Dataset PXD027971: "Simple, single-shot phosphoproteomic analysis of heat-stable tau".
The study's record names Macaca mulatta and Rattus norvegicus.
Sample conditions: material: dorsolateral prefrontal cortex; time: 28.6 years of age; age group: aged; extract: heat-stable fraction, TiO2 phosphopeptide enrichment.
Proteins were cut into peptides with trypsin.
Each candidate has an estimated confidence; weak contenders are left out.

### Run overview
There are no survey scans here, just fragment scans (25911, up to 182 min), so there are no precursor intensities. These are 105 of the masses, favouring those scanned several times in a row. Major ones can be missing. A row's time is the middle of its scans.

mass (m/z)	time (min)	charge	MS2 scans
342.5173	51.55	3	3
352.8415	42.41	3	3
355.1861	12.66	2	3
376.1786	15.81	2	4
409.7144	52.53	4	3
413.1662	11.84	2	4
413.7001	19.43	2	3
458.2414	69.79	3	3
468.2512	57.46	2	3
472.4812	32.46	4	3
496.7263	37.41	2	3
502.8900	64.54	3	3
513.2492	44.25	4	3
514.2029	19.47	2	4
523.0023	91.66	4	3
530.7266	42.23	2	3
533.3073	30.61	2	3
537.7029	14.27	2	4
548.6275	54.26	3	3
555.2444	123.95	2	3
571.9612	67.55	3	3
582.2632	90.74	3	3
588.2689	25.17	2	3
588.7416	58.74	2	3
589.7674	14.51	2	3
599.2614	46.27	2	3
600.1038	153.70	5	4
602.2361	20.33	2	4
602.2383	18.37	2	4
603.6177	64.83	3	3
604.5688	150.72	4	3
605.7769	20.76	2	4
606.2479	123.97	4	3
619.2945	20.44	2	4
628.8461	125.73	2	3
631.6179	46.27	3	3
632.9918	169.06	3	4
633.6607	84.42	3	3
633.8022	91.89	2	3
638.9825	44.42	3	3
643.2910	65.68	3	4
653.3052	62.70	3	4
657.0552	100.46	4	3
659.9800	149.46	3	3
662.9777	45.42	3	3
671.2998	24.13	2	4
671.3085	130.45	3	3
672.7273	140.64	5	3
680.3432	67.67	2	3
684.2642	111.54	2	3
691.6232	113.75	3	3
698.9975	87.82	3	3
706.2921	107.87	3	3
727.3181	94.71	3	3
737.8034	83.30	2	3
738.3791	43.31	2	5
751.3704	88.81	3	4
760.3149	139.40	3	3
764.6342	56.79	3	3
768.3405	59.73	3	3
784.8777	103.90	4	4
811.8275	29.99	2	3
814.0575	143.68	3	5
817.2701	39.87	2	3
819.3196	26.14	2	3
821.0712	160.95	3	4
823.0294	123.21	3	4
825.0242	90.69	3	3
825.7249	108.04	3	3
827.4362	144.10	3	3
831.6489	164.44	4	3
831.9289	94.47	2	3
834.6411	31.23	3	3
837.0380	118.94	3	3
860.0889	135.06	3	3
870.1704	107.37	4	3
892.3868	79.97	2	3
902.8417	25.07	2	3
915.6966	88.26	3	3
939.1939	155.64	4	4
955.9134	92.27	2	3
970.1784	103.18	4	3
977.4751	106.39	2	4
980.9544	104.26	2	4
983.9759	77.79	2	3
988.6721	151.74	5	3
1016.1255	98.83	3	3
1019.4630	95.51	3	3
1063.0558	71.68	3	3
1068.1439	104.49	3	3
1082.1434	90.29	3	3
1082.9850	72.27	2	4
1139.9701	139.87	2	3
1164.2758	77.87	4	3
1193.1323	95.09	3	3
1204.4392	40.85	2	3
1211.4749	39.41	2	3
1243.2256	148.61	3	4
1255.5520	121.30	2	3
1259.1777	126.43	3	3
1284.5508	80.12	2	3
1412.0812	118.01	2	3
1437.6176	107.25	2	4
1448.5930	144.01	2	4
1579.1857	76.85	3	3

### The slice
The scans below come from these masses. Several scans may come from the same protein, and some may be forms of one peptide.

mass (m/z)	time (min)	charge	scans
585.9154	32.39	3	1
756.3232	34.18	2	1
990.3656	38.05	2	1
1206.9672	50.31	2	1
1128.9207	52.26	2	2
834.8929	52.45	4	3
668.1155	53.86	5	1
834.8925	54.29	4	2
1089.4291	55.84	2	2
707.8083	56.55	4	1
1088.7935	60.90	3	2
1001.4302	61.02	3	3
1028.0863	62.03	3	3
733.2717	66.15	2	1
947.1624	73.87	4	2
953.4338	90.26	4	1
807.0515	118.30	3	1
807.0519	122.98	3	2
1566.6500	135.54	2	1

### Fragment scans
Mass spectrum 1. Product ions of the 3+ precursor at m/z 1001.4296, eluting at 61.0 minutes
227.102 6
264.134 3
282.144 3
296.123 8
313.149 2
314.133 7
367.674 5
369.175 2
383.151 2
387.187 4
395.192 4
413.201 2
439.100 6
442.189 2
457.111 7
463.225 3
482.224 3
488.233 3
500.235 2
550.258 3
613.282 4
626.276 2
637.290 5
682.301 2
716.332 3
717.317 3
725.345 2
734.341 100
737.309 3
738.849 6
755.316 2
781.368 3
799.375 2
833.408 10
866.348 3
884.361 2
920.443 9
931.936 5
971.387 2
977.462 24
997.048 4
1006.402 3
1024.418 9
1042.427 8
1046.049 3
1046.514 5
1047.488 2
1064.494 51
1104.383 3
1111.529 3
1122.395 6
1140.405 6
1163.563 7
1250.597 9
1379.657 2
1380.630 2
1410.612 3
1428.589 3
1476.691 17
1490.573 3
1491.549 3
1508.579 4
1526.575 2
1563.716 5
Fragment matches:
ion	m/z
y5	463.225
y6	550.258
y7	637.290
y8	734.341
y8(2+)	367.674
y9	833.408
y10	920.443
y11	977.462
y12	1064.494
y13	1163.563
y14	1250.597
y16	1476.691
y16(2+)	738.849
y17	1563.716
y20(2+)	931.936
b10	1140.405
b14	1526.575
y8-H2O	716.332
y8-NH3	717.317
b4-H3PO4	442.189
b6-H3PO4	626.276
b7-H3PO4	755.316
b8-H3PO4	884.361
b9-H3PO4	971.387
b10-H3PO4	1042.427
b10-H2O	1122.395
b14-H2O	1508.579
int(PE)	227.102
int(PSE-H2O)	296.123
int(PSE)	314.133
int(PTTS)	387.187
int(PESV)	413.201
int(PESVS)	500.235
int(PTTSPE)	613.282
Suggested sequence: EDKS(ph)PSEESAPTTSPESVSGSVPSSGSSGR (80%) or EDKSPS(ph)EESAPTTSPESVSGSVPSSGSSGR (15%)
Same sequence; the site is what is uncertain.

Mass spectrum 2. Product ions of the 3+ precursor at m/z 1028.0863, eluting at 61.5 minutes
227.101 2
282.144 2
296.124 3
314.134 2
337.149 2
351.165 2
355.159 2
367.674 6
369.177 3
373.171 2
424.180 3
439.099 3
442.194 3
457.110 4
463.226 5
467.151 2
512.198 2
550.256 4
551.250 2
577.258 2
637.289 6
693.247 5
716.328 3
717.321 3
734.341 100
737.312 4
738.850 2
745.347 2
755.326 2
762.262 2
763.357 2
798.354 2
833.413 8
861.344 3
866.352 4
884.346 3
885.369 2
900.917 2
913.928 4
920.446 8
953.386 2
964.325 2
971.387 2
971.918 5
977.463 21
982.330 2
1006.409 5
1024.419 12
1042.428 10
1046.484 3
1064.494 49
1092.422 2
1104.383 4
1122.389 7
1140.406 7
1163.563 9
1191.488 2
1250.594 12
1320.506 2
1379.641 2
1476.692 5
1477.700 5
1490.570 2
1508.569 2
Fragment matches:
ion	m/z
y5	463.226
y6	550.256
y7	637.289
y8	734.341
y8(2+)	367.674
y9	833.413
y10	920.446
y11	977.463
y12	1064.494
y13	1163.563
y14	1250.594
y15	1379.641
y16	1476.692
y16(2+)	738.850
y20(2+)	971.918
b3	373.171
b8	982.330
b10	1140.406
y8-H2O	716.328
y8-NH3	717.321
y12-H2O	1046.484
b3-H2O	355.159
b4-H3PO4	442.194
b7-H3PO4	755.326
b8-H2O	964.325
b9-H3PO4	971.387
b10-H3PO4	1042.428
b10-H2O	1122.389
b12-H2O	1320.506
b14-H3PO4	1508.569
int(PE)	227.101
int(PSE-H2O)	296.124
int(PSE)	314.134
int(PTTS(ph))	467.151
int(PTTS(ph)PE)	693.247
y16 isotope	1477.700
Suggested sequence: EDKS(ph)PSEESAPTTS(ph)PESVSGSVPSSGSSGR (50%) or EDKS(ph)PSEESAPT(ph)TSPESVSGSVPSSGSSGR (20%) or EDKSPS(ph)EESAPTTS(ph)PESVSGSVPSSGSSGR (10%) or EDKS(ph)PSEESAPTT(ph)SPESVSGSVPSSGSSGR (5%)
Same sequence; the site is what is uncertain.

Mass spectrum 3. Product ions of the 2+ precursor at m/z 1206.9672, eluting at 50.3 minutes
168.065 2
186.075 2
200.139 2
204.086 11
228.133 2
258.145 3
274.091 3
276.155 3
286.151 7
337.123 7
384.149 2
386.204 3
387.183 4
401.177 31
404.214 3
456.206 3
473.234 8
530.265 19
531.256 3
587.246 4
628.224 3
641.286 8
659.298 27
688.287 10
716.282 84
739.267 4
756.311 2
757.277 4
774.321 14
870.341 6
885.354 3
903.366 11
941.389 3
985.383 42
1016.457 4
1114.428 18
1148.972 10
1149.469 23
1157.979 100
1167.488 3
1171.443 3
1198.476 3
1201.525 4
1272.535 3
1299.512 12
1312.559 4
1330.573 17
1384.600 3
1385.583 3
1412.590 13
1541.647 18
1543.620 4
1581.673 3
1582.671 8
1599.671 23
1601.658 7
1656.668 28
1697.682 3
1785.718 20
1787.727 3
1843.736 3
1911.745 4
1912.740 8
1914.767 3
Fragment matches:
ion	m/z
y2	276.155
y3	404.214
y5	628.224
y6	757.277
y15	1697.682
b2	286.151
b3	401.177
b5	587.246
b6	716.282
b9	985.383
b10	1114.428
b11	1171.443
b12	1299.512
b13	1412.590
b14	1541.647
b15	1656.668
b16	1785.718
y2-H2O	258.145
y3-H2O	386.204
y3-NH3	387.183
y4-H3PO4	473.234
y5-H3PO4	530.265
y6-H3PO4	659.298
y6-H2O	739.267
y7-H3PO4	774.321
y8-H3PO4	903.366
y9-H3PO4	1016.457
y11-H3PO4	1201.525
y12-H3PO4	1330.573
y15-H3PO4	1599.671
y18-H3PO4	1914.767
b3-NH3	384.149
b18-H3PO4	1911.745
a6	688.287
a13	1384.600
p-H3PO4(2+)	1157.979
p-NH3(2+)	1198.476
b18-H3PO4 isotope	1912.740
Suggested sequence: REDEGEPGDEGQLEDEGS(ph)QEK (99%)

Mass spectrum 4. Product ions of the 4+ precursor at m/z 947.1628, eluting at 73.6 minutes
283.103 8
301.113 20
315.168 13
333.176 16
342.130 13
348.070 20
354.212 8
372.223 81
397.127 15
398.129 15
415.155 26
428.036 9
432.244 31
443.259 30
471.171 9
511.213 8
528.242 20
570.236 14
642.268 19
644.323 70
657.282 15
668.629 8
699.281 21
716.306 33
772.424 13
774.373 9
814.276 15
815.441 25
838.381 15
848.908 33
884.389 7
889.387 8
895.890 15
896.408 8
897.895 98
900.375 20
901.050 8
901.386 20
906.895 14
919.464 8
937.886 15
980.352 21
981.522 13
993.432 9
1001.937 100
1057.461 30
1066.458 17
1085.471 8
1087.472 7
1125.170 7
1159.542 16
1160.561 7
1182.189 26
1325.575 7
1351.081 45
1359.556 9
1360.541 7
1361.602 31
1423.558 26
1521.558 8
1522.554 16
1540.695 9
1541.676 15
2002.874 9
Fragment matches:
ion	m/z
y3	333.176
y4	432.244
y6	644.323
y7	772.424
y10	1159.542
y12	1361.602
y15(2+)	838.381
y16(2+)	895.890
y18	2002.874
y18(2+)	1001.937
y19(2+)	1066.458
y24(2+)	1351.081
y24(3+)	901.050
b3	301.113
b4	415.155
b5	528.242
b6	657.282
b8	900.375
b10	1085.471
y3-H2O	315.168
y18-NH3(2+)	993.432
y19-H2O(2+)	1057.461
b3-H2O	283.103
b4-NH3	398.129
b5-NH3	511.213
int(PED)	342.130
int(PEDE)	471.171
int(PEDEV)	570.236
int(PDDEGK)	642.268
int(PEDEVE)	699.281
y24(3+) isotope	901.386
Suggested sequence: NEGNLENEGKPEDEVEPDDEGKSDEEEKPDVEGK (90%)

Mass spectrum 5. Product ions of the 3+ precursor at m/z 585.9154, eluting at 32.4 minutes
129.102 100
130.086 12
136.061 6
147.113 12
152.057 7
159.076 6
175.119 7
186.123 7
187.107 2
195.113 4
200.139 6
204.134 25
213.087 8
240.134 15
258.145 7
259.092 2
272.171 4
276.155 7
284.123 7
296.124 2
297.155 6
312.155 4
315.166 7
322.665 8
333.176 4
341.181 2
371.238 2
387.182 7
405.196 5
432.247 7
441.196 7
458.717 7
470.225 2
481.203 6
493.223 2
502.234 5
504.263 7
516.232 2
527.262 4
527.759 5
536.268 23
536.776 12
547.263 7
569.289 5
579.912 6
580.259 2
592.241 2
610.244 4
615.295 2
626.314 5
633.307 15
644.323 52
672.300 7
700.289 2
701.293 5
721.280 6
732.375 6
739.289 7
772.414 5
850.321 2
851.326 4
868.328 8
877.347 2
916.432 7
Relative to scan 4, the neutral mass is about 2029.90 Da lighter. The peaks in common include scan 4's y3, y4, y6 and y7.
Fragment matches:
ion	m/z
y1	147.113
y2	204.134
y3	333.176
y4	432.247
y6	644.323
y6(2+)	322.665
y7	772.414
y12(2+)	721.280
b3	315.166
y1-H2O	129.102
y1-NH3	130.086
y2-H2O	186.123
y2-NH3	187.107
y6-H2O	626.314
y12-H3PO4(2+)	672.300
b3-H2O	297.155
a2	159.076
p-H2O(3+)	579.912
int(PDV)	312.155
int(KPD)	341.181
int(PDVE)	441.196
int(EKPD)	470.225
int(EEEK)	516.232
Suggested sequence: EGKS(ph)DEEEKPDVEGK (99%)

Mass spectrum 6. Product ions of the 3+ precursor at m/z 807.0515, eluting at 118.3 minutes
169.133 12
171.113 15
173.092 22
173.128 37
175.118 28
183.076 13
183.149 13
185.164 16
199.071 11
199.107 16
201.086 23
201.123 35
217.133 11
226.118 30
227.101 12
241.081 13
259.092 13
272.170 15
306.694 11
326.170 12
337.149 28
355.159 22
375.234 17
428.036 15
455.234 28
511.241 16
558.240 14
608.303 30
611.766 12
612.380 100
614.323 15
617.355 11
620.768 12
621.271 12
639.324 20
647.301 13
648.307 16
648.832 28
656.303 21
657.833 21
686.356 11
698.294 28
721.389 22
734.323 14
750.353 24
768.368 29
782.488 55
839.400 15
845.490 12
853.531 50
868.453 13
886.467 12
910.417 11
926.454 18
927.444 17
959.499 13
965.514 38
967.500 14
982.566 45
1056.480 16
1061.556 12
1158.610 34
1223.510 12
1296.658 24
Fragment matches:
ion	m/z
y1	175.118
y5	612.380
y5(2+)	306.694
y7	782.488
y8	853.531
y9	982.566
b8	927.444
b9	1056.480
b4-NH3	511.241
b8-NH3	910.417
b11-H3PO4(2+)	620.768
b11-H3PO4(2+) isotope	621.271
Suggested sequence: QGWRPSSQEDS(ph)VEAGLPLQVR (90%)

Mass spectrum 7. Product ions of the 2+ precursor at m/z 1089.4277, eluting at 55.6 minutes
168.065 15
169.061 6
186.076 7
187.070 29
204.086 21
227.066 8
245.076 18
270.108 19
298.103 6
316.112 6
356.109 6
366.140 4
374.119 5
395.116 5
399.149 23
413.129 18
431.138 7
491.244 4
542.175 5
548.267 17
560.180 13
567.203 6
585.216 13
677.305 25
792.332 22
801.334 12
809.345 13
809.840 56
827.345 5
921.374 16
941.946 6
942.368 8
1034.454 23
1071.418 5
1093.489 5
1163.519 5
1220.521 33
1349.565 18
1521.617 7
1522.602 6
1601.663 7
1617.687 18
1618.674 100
Fragment matches:
ion	m/z
y4	491.244
y5	548.267
y6	677.305
y7	792.332
y8	921.374
y9	1034.454
y10	1163.519
y11	1220.521
y12	1349.565
y14	1521.617
y15	1618.674
y15(2+)	809.840
b2	245.076
b3	374.119
b4	431.138
b5	560.180
y15-NH3	1601.663
y15-NH3(2+)	801.334
b2-H2O	227.066
b3-H2O	356.109
b4-H2O	413.129
b5-H2O	542.175
int(EG-H2O)	169.061
int(EG)	187.070
int(PGD)	270.108
int(EGE-H2O)	298.103
int(EGE)	316.112
int(EPGD)	399.149
int(PGDEGQ(deam))	585.216
Suggested sequence: EDEGEPGDEGQ(deam)LEDEGSQEK (98%)

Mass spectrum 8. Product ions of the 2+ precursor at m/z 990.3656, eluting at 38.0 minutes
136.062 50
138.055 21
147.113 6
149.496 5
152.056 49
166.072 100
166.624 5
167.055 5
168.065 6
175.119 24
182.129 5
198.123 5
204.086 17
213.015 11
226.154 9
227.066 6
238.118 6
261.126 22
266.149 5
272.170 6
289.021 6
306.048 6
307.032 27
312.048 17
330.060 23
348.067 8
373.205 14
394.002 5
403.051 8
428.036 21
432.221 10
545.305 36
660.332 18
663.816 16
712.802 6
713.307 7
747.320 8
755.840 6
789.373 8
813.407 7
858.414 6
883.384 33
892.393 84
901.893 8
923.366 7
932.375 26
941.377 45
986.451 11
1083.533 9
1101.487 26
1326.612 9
Fragment matches:
ion	m/z
y1	175.119
y3	432.221
y4	545.305
y5	660.332
y6	789.373
y11(2+)	712.802
y8-H3PO4	986.451
y9-H3PO4	1101.487
y11-H3PO4(2+)	663.816
y12-H3PO4(2+)	747.320
p-H3PO4(2+)	941.377
y11(2+) isotope	713.307
Suggested sequence: GTDDS(ph)PKDS(ph)QEDLQER (98%)

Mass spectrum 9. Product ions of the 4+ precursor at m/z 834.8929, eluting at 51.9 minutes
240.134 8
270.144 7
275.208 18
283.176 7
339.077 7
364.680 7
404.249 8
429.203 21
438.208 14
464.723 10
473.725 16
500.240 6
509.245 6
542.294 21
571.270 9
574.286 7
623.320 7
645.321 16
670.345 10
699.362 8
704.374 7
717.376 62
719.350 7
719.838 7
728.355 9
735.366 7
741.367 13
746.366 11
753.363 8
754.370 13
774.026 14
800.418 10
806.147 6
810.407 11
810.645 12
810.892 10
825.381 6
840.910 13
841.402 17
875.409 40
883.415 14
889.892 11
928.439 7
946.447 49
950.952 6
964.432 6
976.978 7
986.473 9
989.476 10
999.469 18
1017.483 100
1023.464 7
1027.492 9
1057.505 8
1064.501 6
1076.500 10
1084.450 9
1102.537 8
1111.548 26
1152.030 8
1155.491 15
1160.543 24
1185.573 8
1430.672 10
Fragment matches:
ion	m/z
y8	1017.483
y8(2+)	509.245
y23(3+)	746.366
b8(2+)	429.203
b9	928.439
b9(2+)	464.723
b10	999.469
b10(2+)	500.240
b16(2+)	728.355
b26(2+)	1160.543
b16-H2O(2+)	719.350
b26-H3PO4(2+)	1111.548
p-H3PO4(4+)	810.407
Suggested sequence: HLLPTS(ph)GAAATAAAAAAAAAAVTAAS(ph)TSYYGRDR (10%) or HLLPTS(ph)GAAATAAAAAAAAAAVT(ph)AASTSYYGRDR (10%) or HLLPTS(ph)GAAAT(ph)AAAAAAAAAAVTAASTSYYGRDR (10%) or HLLPT(ph)SGAAATAAAAAAAAAAVTAAS(ph)TSYYGRDR (10%)
Same sequence; the site is what is uncertain.

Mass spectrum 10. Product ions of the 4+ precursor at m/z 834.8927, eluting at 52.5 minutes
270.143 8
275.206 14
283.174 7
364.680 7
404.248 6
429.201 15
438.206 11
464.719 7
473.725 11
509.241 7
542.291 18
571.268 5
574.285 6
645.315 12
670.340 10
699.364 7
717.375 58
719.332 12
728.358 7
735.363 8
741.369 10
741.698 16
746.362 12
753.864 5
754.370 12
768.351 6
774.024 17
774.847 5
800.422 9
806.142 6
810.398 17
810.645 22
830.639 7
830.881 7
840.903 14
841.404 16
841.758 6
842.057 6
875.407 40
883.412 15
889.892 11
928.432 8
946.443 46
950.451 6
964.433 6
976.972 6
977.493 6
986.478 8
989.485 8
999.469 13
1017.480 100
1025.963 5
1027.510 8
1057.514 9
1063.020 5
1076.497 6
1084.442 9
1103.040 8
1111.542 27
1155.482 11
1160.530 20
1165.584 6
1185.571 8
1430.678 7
Fragment matches:
ion	m/z
y8	1017.480
y8(2+)	509.241
y23(3+)	746.362
b8(2+)	429.201
b9	928.432
b9(2+)	464.719
b10	999.469
b16(2+)	728.358
b26(2+)	1160.530
b7-H2O	768.351
b26-H3PO4(2+)	1111.542
p-H3PO4(4+)	810.398
p-NH3(4+)	830.639
p-H3PO4(4+) isotope	810.645
Suggested sequence: HLLPT(ph)SGAAATAAAAAAAAAAVTAAS(ph)TSYYGRDR (10%) or HLLPTS(ph)GAAATAAAAAAAAAAVTAAS(ph)TSYYGRDR (10%) or HLLPT(ph)SGAAATAAAAAAAAAAVT(ph)AASTSYYGRDR (10%) or HLLPTS(ph)GAAATAAAAAAAAAAVT(ph)AASTSYYGRDR (10%)
Same sequence; the site is what is uncertain.

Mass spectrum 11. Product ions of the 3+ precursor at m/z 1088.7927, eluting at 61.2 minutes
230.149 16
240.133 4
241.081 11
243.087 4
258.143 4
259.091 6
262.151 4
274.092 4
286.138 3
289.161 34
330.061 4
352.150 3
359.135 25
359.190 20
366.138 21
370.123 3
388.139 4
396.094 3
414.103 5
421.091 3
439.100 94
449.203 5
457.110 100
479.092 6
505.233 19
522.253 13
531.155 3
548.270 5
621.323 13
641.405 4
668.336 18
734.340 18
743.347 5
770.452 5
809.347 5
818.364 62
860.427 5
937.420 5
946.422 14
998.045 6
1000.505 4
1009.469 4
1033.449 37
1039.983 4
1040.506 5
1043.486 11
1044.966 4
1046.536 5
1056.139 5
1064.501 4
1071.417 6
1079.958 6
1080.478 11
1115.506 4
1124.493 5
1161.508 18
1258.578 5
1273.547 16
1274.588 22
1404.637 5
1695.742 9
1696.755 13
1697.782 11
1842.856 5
Fragment matches:
ion	m/z
y3	289.161
y5	505.233
y8	818.364
y9	946.422
y10	1033.449
y11	1161.508
y12	1274.588
b2	230.149
b3	359.190
b4	522.253
b5	621.323
b8	937.420
y7-H2O(2+)	352.150
y20-H3PO4(2+)	1079.958
y21-H3PO4(2+)	1115.506
y24-H3PO4(2+)	1273.547
p-H3PO4(3+)	1056.139
Suggested sequence: TKEYVSNDAAQS(ph)DDEEKLQSQPTDTDGGR (85%) or TKEYVS(ph)NDAAQSDDEEKLQSQPTDTDGGR (5%)
Same sequence; the site is what is uncertain.

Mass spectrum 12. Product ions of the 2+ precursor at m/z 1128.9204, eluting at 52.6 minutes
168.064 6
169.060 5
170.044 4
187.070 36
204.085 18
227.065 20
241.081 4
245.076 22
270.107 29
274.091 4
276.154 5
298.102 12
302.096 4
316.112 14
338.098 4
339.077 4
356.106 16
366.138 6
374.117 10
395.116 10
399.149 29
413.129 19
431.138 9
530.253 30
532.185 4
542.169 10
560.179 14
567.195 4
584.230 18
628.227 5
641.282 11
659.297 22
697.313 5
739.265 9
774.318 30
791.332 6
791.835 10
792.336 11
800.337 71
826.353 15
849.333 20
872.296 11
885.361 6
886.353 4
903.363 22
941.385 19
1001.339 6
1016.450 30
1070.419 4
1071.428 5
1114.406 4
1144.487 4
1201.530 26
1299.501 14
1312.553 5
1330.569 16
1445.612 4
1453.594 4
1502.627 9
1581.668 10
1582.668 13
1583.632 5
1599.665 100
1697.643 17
Against scan 3, this peptide measures about 156.09 Da lighter. Shared peaks include scan 3's y2 and y5. Moved by the same mass: that scan's b3 to 245.076 (b2 here), b6 to 560.179 (b5 here).
Fragment matches:
ion	m/z
y2	276.154
y5	628.227
y7	872.296
y8	1001.339
y11	1299.501
y15	1697.643
y15(2+)	849.333
b2	245.076
b3	374.117
b4	431.138
b5	560.179
y5-H3PO4	530.253
y6-H3PO4	659.297
y6-H2O	739.265
y7-H3PO4	774.318
y8-H3PO4	903.363
y9-H3PO4	1016.450
y11-H3PO4	1201.530
y12-H3PO4	1330.569
y14-H3PO4	1502.627
y15-H3PO4	1599.665
y15-H3PO4(2+)	800.337
b2-H2O	227.065
b3-H2O	356.106
b4-H2O	413.129
b5-H2O	542.169
a5	532.185
int(EG-H2O)	169.060
int(EG)	187.070
int(PGD)	270.107
int(EGE-H2O)	298.102
int(DEG)	302.096
int(EGE)	316.112
int(EPGD)	399.149
int(PGDEGQ)	584.230
Suggested sequence: EDEGEPGDEGQLEDEGS(ph)QEK (99%)

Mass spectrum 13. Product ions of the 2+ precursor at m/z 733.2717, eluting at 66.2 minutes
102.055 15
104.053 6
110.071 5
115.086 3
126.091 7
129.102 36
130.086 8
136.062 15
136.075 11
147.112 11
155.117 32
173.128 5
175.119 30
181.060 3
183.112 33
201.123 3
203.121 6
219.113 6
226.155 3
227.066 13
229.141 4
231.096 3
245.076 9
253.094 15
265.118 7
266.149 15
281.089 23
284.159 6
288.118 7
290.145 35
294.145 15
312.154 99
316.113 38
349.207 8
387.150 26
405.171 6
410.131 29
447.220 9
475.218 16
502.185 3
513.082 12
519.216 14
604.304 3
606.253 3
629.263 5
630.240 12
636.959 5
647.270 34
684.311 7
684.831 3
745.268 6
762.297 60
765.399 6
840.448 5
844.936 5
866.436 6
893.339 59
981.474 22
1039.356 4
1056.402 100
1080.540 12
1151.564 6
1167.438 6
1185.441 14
Fragment matches:
ion	m/z
y1	175.119
y2	290.145
y3	405.171
y4	519.216
y5	647.270
y6	762.297
y7	893.339
y8	1056.402
y9	1185.441
b2	281.089
b3	410.131
y4-NH3	502.185
y5-H2O	629.263
y5-NH3	630.240
y6-NH3	745.268
y9-H2O	1167.438
b2-H3PO4	183.112
b3-H3PO4	312.154
b4-H3PO4	475.218
b5-H3PO4	606.253
a2	253.094
imm(E)	102.055
imm(M)	104.053
imm(Y)	136.075
Suggested sequence: S(ph)LEYMDQNDDR (99%)

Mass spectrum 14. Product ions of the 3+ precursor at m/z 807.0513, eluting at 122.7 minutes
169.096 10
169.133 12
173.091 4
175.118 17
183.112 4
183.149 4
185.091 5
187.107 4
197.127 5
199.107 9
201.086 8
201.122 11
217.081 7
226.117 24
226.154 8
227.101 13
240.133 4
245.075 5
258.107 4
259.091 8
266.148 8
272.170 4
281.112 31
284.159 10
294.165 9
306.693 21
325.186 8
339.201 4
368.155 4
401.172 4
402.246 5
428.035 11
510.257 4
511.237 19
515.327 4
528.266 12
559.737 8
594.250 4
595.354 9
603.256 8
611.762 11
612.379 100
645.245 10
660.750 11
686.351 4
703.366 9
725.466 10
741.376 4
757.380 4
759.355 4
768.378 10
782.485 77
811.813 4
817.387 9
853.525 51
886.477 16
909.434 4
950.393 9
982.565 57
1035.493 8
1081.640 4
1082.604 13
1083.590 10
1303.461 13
Fragment matches:
ion	m/z
y1	175.118
y3	402.246
y4	515.327
y5	612.379
y5(2+)	306.693
y6	725.466
y7	782.485
y8	853.525
y9	982.565
y10	1081.640
b4	528.266
y5-NH3	595.354
b4-H2O	510.257
b4-NH3	511.237
b8-H3PO4	909.434
b11-H2O(2+)	660.750
int(SV-H2O)	169.096
int(EA-CO)	173.091
int(SV)	187.107
int(EA)	201.086
int(ED-CO)	217.081
int(ED)	245.075
int(QE)	258.107
int(PLQ)	339.201
Suggested sequence: QGWRPS(ph)SQEDSVEAGLPLQVR (35%) or QGWRPSS(ph)QEDSVEAGLPLQVR (35%) or QGWRPSSQEDS(ph)VEAGLPLQVR (25%)
Same sequence; the site is what is uncertain.

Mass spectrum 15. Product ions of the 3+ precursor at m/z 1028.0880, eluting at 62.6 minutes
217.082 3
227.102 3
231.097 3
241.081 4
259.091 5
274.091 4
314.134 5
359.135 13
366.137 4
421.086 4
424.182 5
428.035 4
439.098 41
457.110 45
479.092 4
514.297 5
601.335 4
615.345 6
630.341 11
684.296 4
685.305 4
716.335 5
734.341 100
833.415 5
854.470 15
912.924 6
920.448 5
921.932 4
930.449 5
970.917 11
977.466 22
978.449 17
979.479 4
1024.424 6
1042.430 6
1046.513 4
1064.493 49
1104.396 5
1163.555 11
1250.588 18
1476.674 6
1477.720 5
Fragment matches:
ion	m/z
y8	734.341
y9	833.415
y10	920.448
y11	977.466
y12	1064.493
y13	1163.555
y14	1250.588
y16	1476.674
y8-H2O	716.335
b10-H3PO4	1042.430
a2	217.082
int(PE)	227.102
int(EE-CO)	231.097
int(EE-H2O)	241.081
int(EE)	259.091
int(PSE)	314.134
Suggested sequence: EDKS(ph)PSEESAPTTS(ph)PESVSGSVPSSGSSGR (55%) or EDKSPSEES(ph)APTTS(ph)PESVSGSVPSSGSSGR (5%) or EDKSPS(ph)EESAPTTS(ph)PESVSGSVPSSGSSGR (5%) or EDKS(ph)PSEESAPT(ph)TSPESVSGSVPSSGSSGR (5%)
Same sequence; the site is what is uncertain.

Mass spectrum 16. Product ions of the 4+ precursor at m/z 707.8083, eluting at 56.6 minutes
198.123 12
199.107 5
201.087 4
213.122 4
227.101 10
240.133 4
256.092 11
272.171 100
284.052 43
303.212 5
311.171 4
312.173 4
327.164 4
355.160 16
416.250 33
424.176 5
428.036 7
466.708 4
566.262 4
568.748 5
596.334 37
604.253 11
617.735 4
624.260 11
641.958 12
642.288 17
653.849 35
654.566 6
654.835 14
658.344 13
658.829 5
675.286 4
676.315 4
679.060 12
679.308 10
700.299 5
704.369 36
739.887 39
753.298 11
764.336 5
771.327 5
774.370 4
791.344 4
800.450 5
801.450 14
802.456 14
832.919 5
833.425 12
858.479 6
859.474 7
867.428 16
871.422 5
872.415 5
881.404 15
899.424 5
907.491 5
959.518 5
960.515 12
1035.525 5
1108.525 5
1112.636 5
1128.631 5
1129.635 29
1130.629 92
Fragment matches:
ion	m/z
y2	272.171
y8	907.491
y11(2+)	596.334
y12(2+)	653.849
y13(2+)	704.369
y14(2+)	739.887
y16(2+)	832.919
y17-H3PO4(2+)	867.428
Suggested sequence: EDS(ph)KEAEKS(ph)GEATDGARPQALPEPR (90%)

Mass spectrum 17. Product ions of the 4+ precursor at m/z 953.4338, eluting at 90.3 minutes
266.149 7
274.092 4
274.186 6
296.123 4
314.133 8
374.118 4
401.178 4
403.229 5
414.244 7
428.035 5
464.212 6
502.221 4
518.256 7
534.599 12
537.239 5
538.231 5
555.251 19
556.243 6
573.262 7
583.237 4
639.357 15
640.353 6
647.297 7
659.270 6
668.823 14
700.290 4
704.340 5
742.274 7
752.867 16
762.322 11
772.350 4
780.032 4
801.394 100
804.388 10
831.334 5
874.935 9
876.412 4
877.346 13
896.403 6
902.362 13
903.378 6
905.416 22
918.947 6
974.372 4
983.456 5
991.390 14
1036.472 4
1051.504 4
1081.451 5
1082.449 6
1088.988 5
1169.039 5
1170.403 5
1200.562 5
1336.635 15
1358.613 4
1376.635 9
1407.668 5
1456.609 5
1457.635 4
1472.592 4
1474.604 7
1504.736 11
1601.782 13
Fragment matches:
ion	m/z
y4	414.244
y6	639.357
y10	1051.504
y13	1336.635
y13(2+)	668.823
y14	1407.668
y14(2+)	704.340
y15	1504.736
y15(2+)	752.867
y16	1601.782
y16(2+)	801.394
y16(3+)	534.599
y17(2+)	874.935
y23(2+)	1169.039
b6	502.221
b7	573.262
b10	896.403
b16	1474.604
b7-H2O	555.251
b7-NH3	556.243
b12-H3PO4	1036.472
b16-H3PO4	1376.635
b16-H2O	1456.609
int(APP)	266.149
int(PES-H2O)	296.123
int(PES)	314.133
Suggested sequence: AGQGTSAPPEAS(ph)PTAAPESSTSFPPAPTSGMSHPQPAAR (85%) or AGQGTSAPPEASPT(ph)AAPESSTSFPPAPTSGMSHPQPAAR (5%)
Same sequence; the site is what is uncertain.

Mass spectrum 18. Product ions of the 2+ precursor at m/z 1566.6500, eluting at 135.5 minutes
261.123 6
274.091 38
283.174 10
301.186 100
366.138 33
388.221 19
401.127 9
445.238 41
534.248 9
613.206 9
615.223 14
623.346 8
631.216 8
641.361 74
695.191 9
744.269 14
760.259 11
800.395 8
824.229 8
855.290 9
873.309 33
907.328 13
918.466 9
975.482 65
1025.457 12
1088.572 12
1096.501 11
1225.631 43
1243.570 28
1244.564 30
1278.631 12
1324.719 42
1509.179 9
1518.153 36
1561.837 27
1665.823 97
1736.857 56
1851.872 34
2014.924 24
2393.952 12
Fragment matches:
ion	m/z
y3	301.186
y4	388.221
y5	445.238
y7	641.361
y10	918.466
y11	975.482
y12	1088.572
y13	1225.631
y17	1665.823
y18	1736.857
y19	1851.872
y20	2014.924
y3-H2O	283.174
y7-H2O	623.346
b6-H3PO4	615.223
b6-H2O	695.191
b7-H3PO4	744.269
b7-H2O	824.229
b8-H3PO4	873.309
b22-H3PO4	2393.952
int(YP)	261.123
Suggested sequence: (ac)-ASES(ph)DTEEFYDAPEDVHLGGGYPVGSPGK (55%) or (ac)-AS(ph)ESDTEEFYDAPEDVHLGGGYPVGSPGK (30%) or (ac)-ASESDT(ph)EEFYDAPEDVHLGGGYPVGSPGK (10%)
Same sequence; the site is what is uncertain.

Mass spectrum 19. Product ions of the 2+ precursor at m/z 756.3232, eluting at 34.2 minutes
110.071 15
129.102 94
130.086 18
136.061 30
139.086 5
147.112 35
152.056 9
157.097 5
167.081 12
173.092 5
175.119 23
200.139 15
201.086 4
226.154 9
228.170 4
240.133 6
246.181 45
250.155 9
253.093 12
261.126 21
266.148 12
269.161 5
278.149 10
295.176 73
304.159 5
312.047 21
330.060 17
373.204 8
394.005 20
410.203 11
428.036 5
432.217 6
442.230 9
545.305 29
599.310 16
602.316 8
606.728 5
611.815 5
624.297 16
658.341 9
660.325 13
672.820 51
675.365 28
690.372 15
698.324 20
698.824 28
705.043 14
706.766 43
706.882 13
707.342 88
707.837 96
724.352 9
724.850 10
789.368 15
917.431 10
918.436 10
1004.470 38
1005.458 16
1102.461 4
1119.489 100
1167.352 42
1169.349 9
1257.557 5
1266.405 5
Relative to scan 8, the neutral mass is about 468.08 Da lighter. Recurring here: scan 8's y1, y3, y4, y5 and y6.
Fragment matches:
ion	m/z
y1	175.119
y2	304.159
y3	432.217
y4	545.305
y5	660.325
y6	789.368
y7	917.431
y8	1004.470
y9	1119.489
y10(2+)	624.297
y11(2+)	672.820
y9-NH3	1102.461
b2-H3PO4	167.081
b3-H3PO4	295.176
b4-H3PO4	410.203
p-H3PO4(2+)	707.342
y7 isotope	918.436
Suggested sequence: S(ph)PKDSQEDLQER (99%)

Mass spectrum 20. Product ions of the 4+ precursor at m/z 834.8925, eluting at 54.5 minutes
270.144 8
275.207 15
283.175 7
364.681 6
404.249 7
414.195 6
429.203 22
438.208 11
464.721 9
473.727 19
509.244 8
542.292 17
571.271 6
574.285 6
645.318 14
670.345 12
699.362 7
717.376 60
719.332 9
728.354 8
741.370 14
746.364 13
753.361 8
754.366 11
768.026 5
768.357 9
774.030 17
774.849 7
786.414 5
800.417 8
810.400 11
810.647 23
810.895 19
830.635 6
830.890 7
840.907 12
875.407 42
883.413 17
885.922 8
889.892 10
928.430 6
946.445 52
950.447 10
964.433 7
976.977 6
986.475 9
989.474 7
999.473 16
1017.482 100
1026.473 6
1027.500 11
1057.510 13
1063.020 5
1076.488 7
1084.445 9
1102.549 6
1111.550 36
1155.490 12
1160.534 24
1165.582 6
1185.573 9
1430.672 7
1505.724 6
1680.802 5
Fragment matches:
ion	m/z
y8	1017.482
y8(2+)	509.244
b8(2+)	429.203
b9	928.430
b9(2+)	464.721
b10	999.473
b16(2+)	728.354
b26-H3PO4(2+)	1111.550
p-H3PO4(4+)	810.400
p-NH3(4+)	830.635
p-H3PO4(4+) isotope	810.647
p-H3PO4(4+) 2nd isotope	810.895
p-NH3(4+) isotope	830.890
Suggested sequence: HLLPTS(ph)GAAATAAAAAAAAAAVT(ph)AASTSYYGRDR (10%) or HLLPT(ph)SGAAATAAAAAAAAAAVT(ph)AASTSYYGRDR (10%) or HLLPTS(ph)GAAATAAAAAAAAAAVTAAS(ph)TSYYGRDR (10%) or HLLPT(ph)SGAAATAAAAAAAAAAVTAAS(ph)TSYYGRDR (10%)
Same sequence; the site is what is uncertain.

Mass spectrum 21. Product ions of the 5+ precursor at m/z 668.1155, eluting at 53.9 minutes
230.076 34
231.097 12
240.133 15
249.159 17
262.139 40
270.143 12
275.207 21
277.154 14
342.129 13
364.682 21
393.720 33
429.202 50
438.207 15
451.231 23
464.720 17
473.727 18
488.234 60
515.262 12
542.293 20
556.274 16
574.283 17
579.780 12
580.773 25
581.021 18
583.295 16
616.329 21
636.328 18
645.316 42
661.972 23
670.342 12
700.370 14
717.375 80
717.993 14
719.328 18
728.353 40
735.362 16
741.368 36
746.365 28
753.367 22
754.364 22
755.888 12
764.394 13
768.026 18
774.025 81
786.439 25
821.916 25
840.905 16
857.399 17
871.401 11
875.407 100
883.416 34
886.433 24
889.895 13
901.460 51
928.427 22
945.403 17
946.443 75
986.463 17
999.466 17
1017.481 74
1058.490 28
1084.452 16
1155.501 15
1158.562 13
Fragment matches:
ion	m/z
y8	1017.481
y18(2+)	901.460
b8	857.399
b8(2+)	429.202
b9	928.427
b9(2+)	464.720
b10	999.466
b22-H2O(2+)	986.463
Suggested sequence: HLLPTS(ph)GAAAT(ph)AAAAAAAAAAVTAASTSYYGRDR (15%) or HLLPT(ph)SGAAAT(ph)AAAAAAAAAAVTAASTSYYGRDR (15%) or HLLPTS(ph)GAAATAAAAAAAAAAVT(ph)AASTSYYGRDR (10%) or HLLPT(ph)SGAAATAAAAAAAAAAVT(ph)AASTSYYGRDR (5%)
Same sequence; the site is what is uncertain.

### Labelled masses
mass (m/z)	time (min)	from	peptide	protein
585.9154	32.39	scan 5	EGKS(ph)DEEEKPDVEGK	TCEAL3
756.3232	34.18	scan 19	S(ph)PKDSQEDLQER	TCEAL3
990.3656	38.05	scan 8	GTDDS(ph)PKDS(ph)QEDLQER	TCEAL3
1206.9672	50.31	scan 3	REDEGEPGDEGQLEDEGS(ph)QEK	TCEAL3
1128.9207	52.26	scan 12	EDEGEPGDEGQLEDEGS(ph)QEK	TCEAL3
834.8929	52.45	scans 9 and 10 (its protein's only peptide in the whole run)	HLLPT(ph)SGAAATAAAAAAAAAAVTAAS(ph)TSYYGRDR (only a guess)	RNA-binding motif protein 4 (A0A8J8XR32), if the peptide is right (rests on one peptide)
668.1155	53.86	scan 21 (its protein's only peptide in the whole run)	HLLPTS(ph)GAAAT(ph)AAAAAAAAAAVTAASTSYYGRDR (only a guess)	RNA-binding motif protein 4 (A0A8J8XR32), if the peptide is right (rests on one peptide)
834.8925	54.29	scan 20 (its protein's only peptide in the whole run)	HLLPTS(ph)GAAATAAAAAAAAAAVT(ph)AASTSYYGRDR (only a guess)	RNA-binding motif protein 4 (A0A8J8XR32), if the peptide is right (rests on one peptide)
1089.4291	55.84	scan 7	EDEGEPGDEGQ(deam)LEDEGSQEK	TCEAL3
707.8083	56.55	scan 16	EDS(ph)KEAEKS(ph)GEATDGARPQALPEPR	CHGA
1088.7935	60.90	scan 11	TKEYVSNDAAQS(ph)DDEEKLQSQPTDTDGGR (site uncertain)	WDR44
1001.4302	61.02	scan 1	EDKS(ph)PSEESAPTTSPESVSGSVPSSGSSGR (site uncertain)	RAD23A
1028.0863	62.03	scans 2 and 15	EDKS(ph)PSEESAPTTS(ph)PESVSGSVPSSGSSGR (uncertain)	RAD23A, if the peptide is right
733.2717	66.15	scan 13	S(ph)LEYMDQNDDR	HEPACAM
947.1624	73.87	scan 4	NEGNLENEGKPEDEVEPDDEGKSDEEEKPDVEGK	TCEAL3
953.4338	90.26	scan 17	AGQGTSAPPEAS(ph)PTAAPESSTSFPPAPTSGMSHPQPAAR (site uncertain)	RAD23A
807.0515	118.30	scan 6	QGWRPSSQEDS(ph)VEAGLPLQVR	CHGA
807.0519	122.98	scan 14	QGWRPS(ph)SQEDSVEAGLPLQVR (site uncertain)	CHGA
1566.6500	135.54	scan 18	(ac)-ASES(ph)DTEEFYDAPEDVHLGGGYPVGSPGK (site uncertain)	WDR44

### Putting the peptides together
- Scans 1, 2 and 17: 2 peptides of UV excision repair protein RAD23 (RAD23A, G7NLC4). These scans cover residues 81-149 of its 363 residues. Scan 15 may belong here too.
- Scans 3, 4, 5, 7, 8, 12 and 19: 6 peptides of Transcription elongation factor A protein-like 3 (TCEAL3, H9FQJ4). These scans cover residues 8-41, 48-68 and 117-132 of its 200 residues.
- Scans 6, 14 and 16: 2 peptides of Chromogranin-A (CHGA, H9FPA7). These scans cover residues 134-158 and 393-413 of its 458 residues.
- Scans 11 and 18: 2 peptides of WD repeat-containing protein 44 (WDR44, H9ZAC9). These scans cover residues 2-30 and 391-419 of its 912 residues.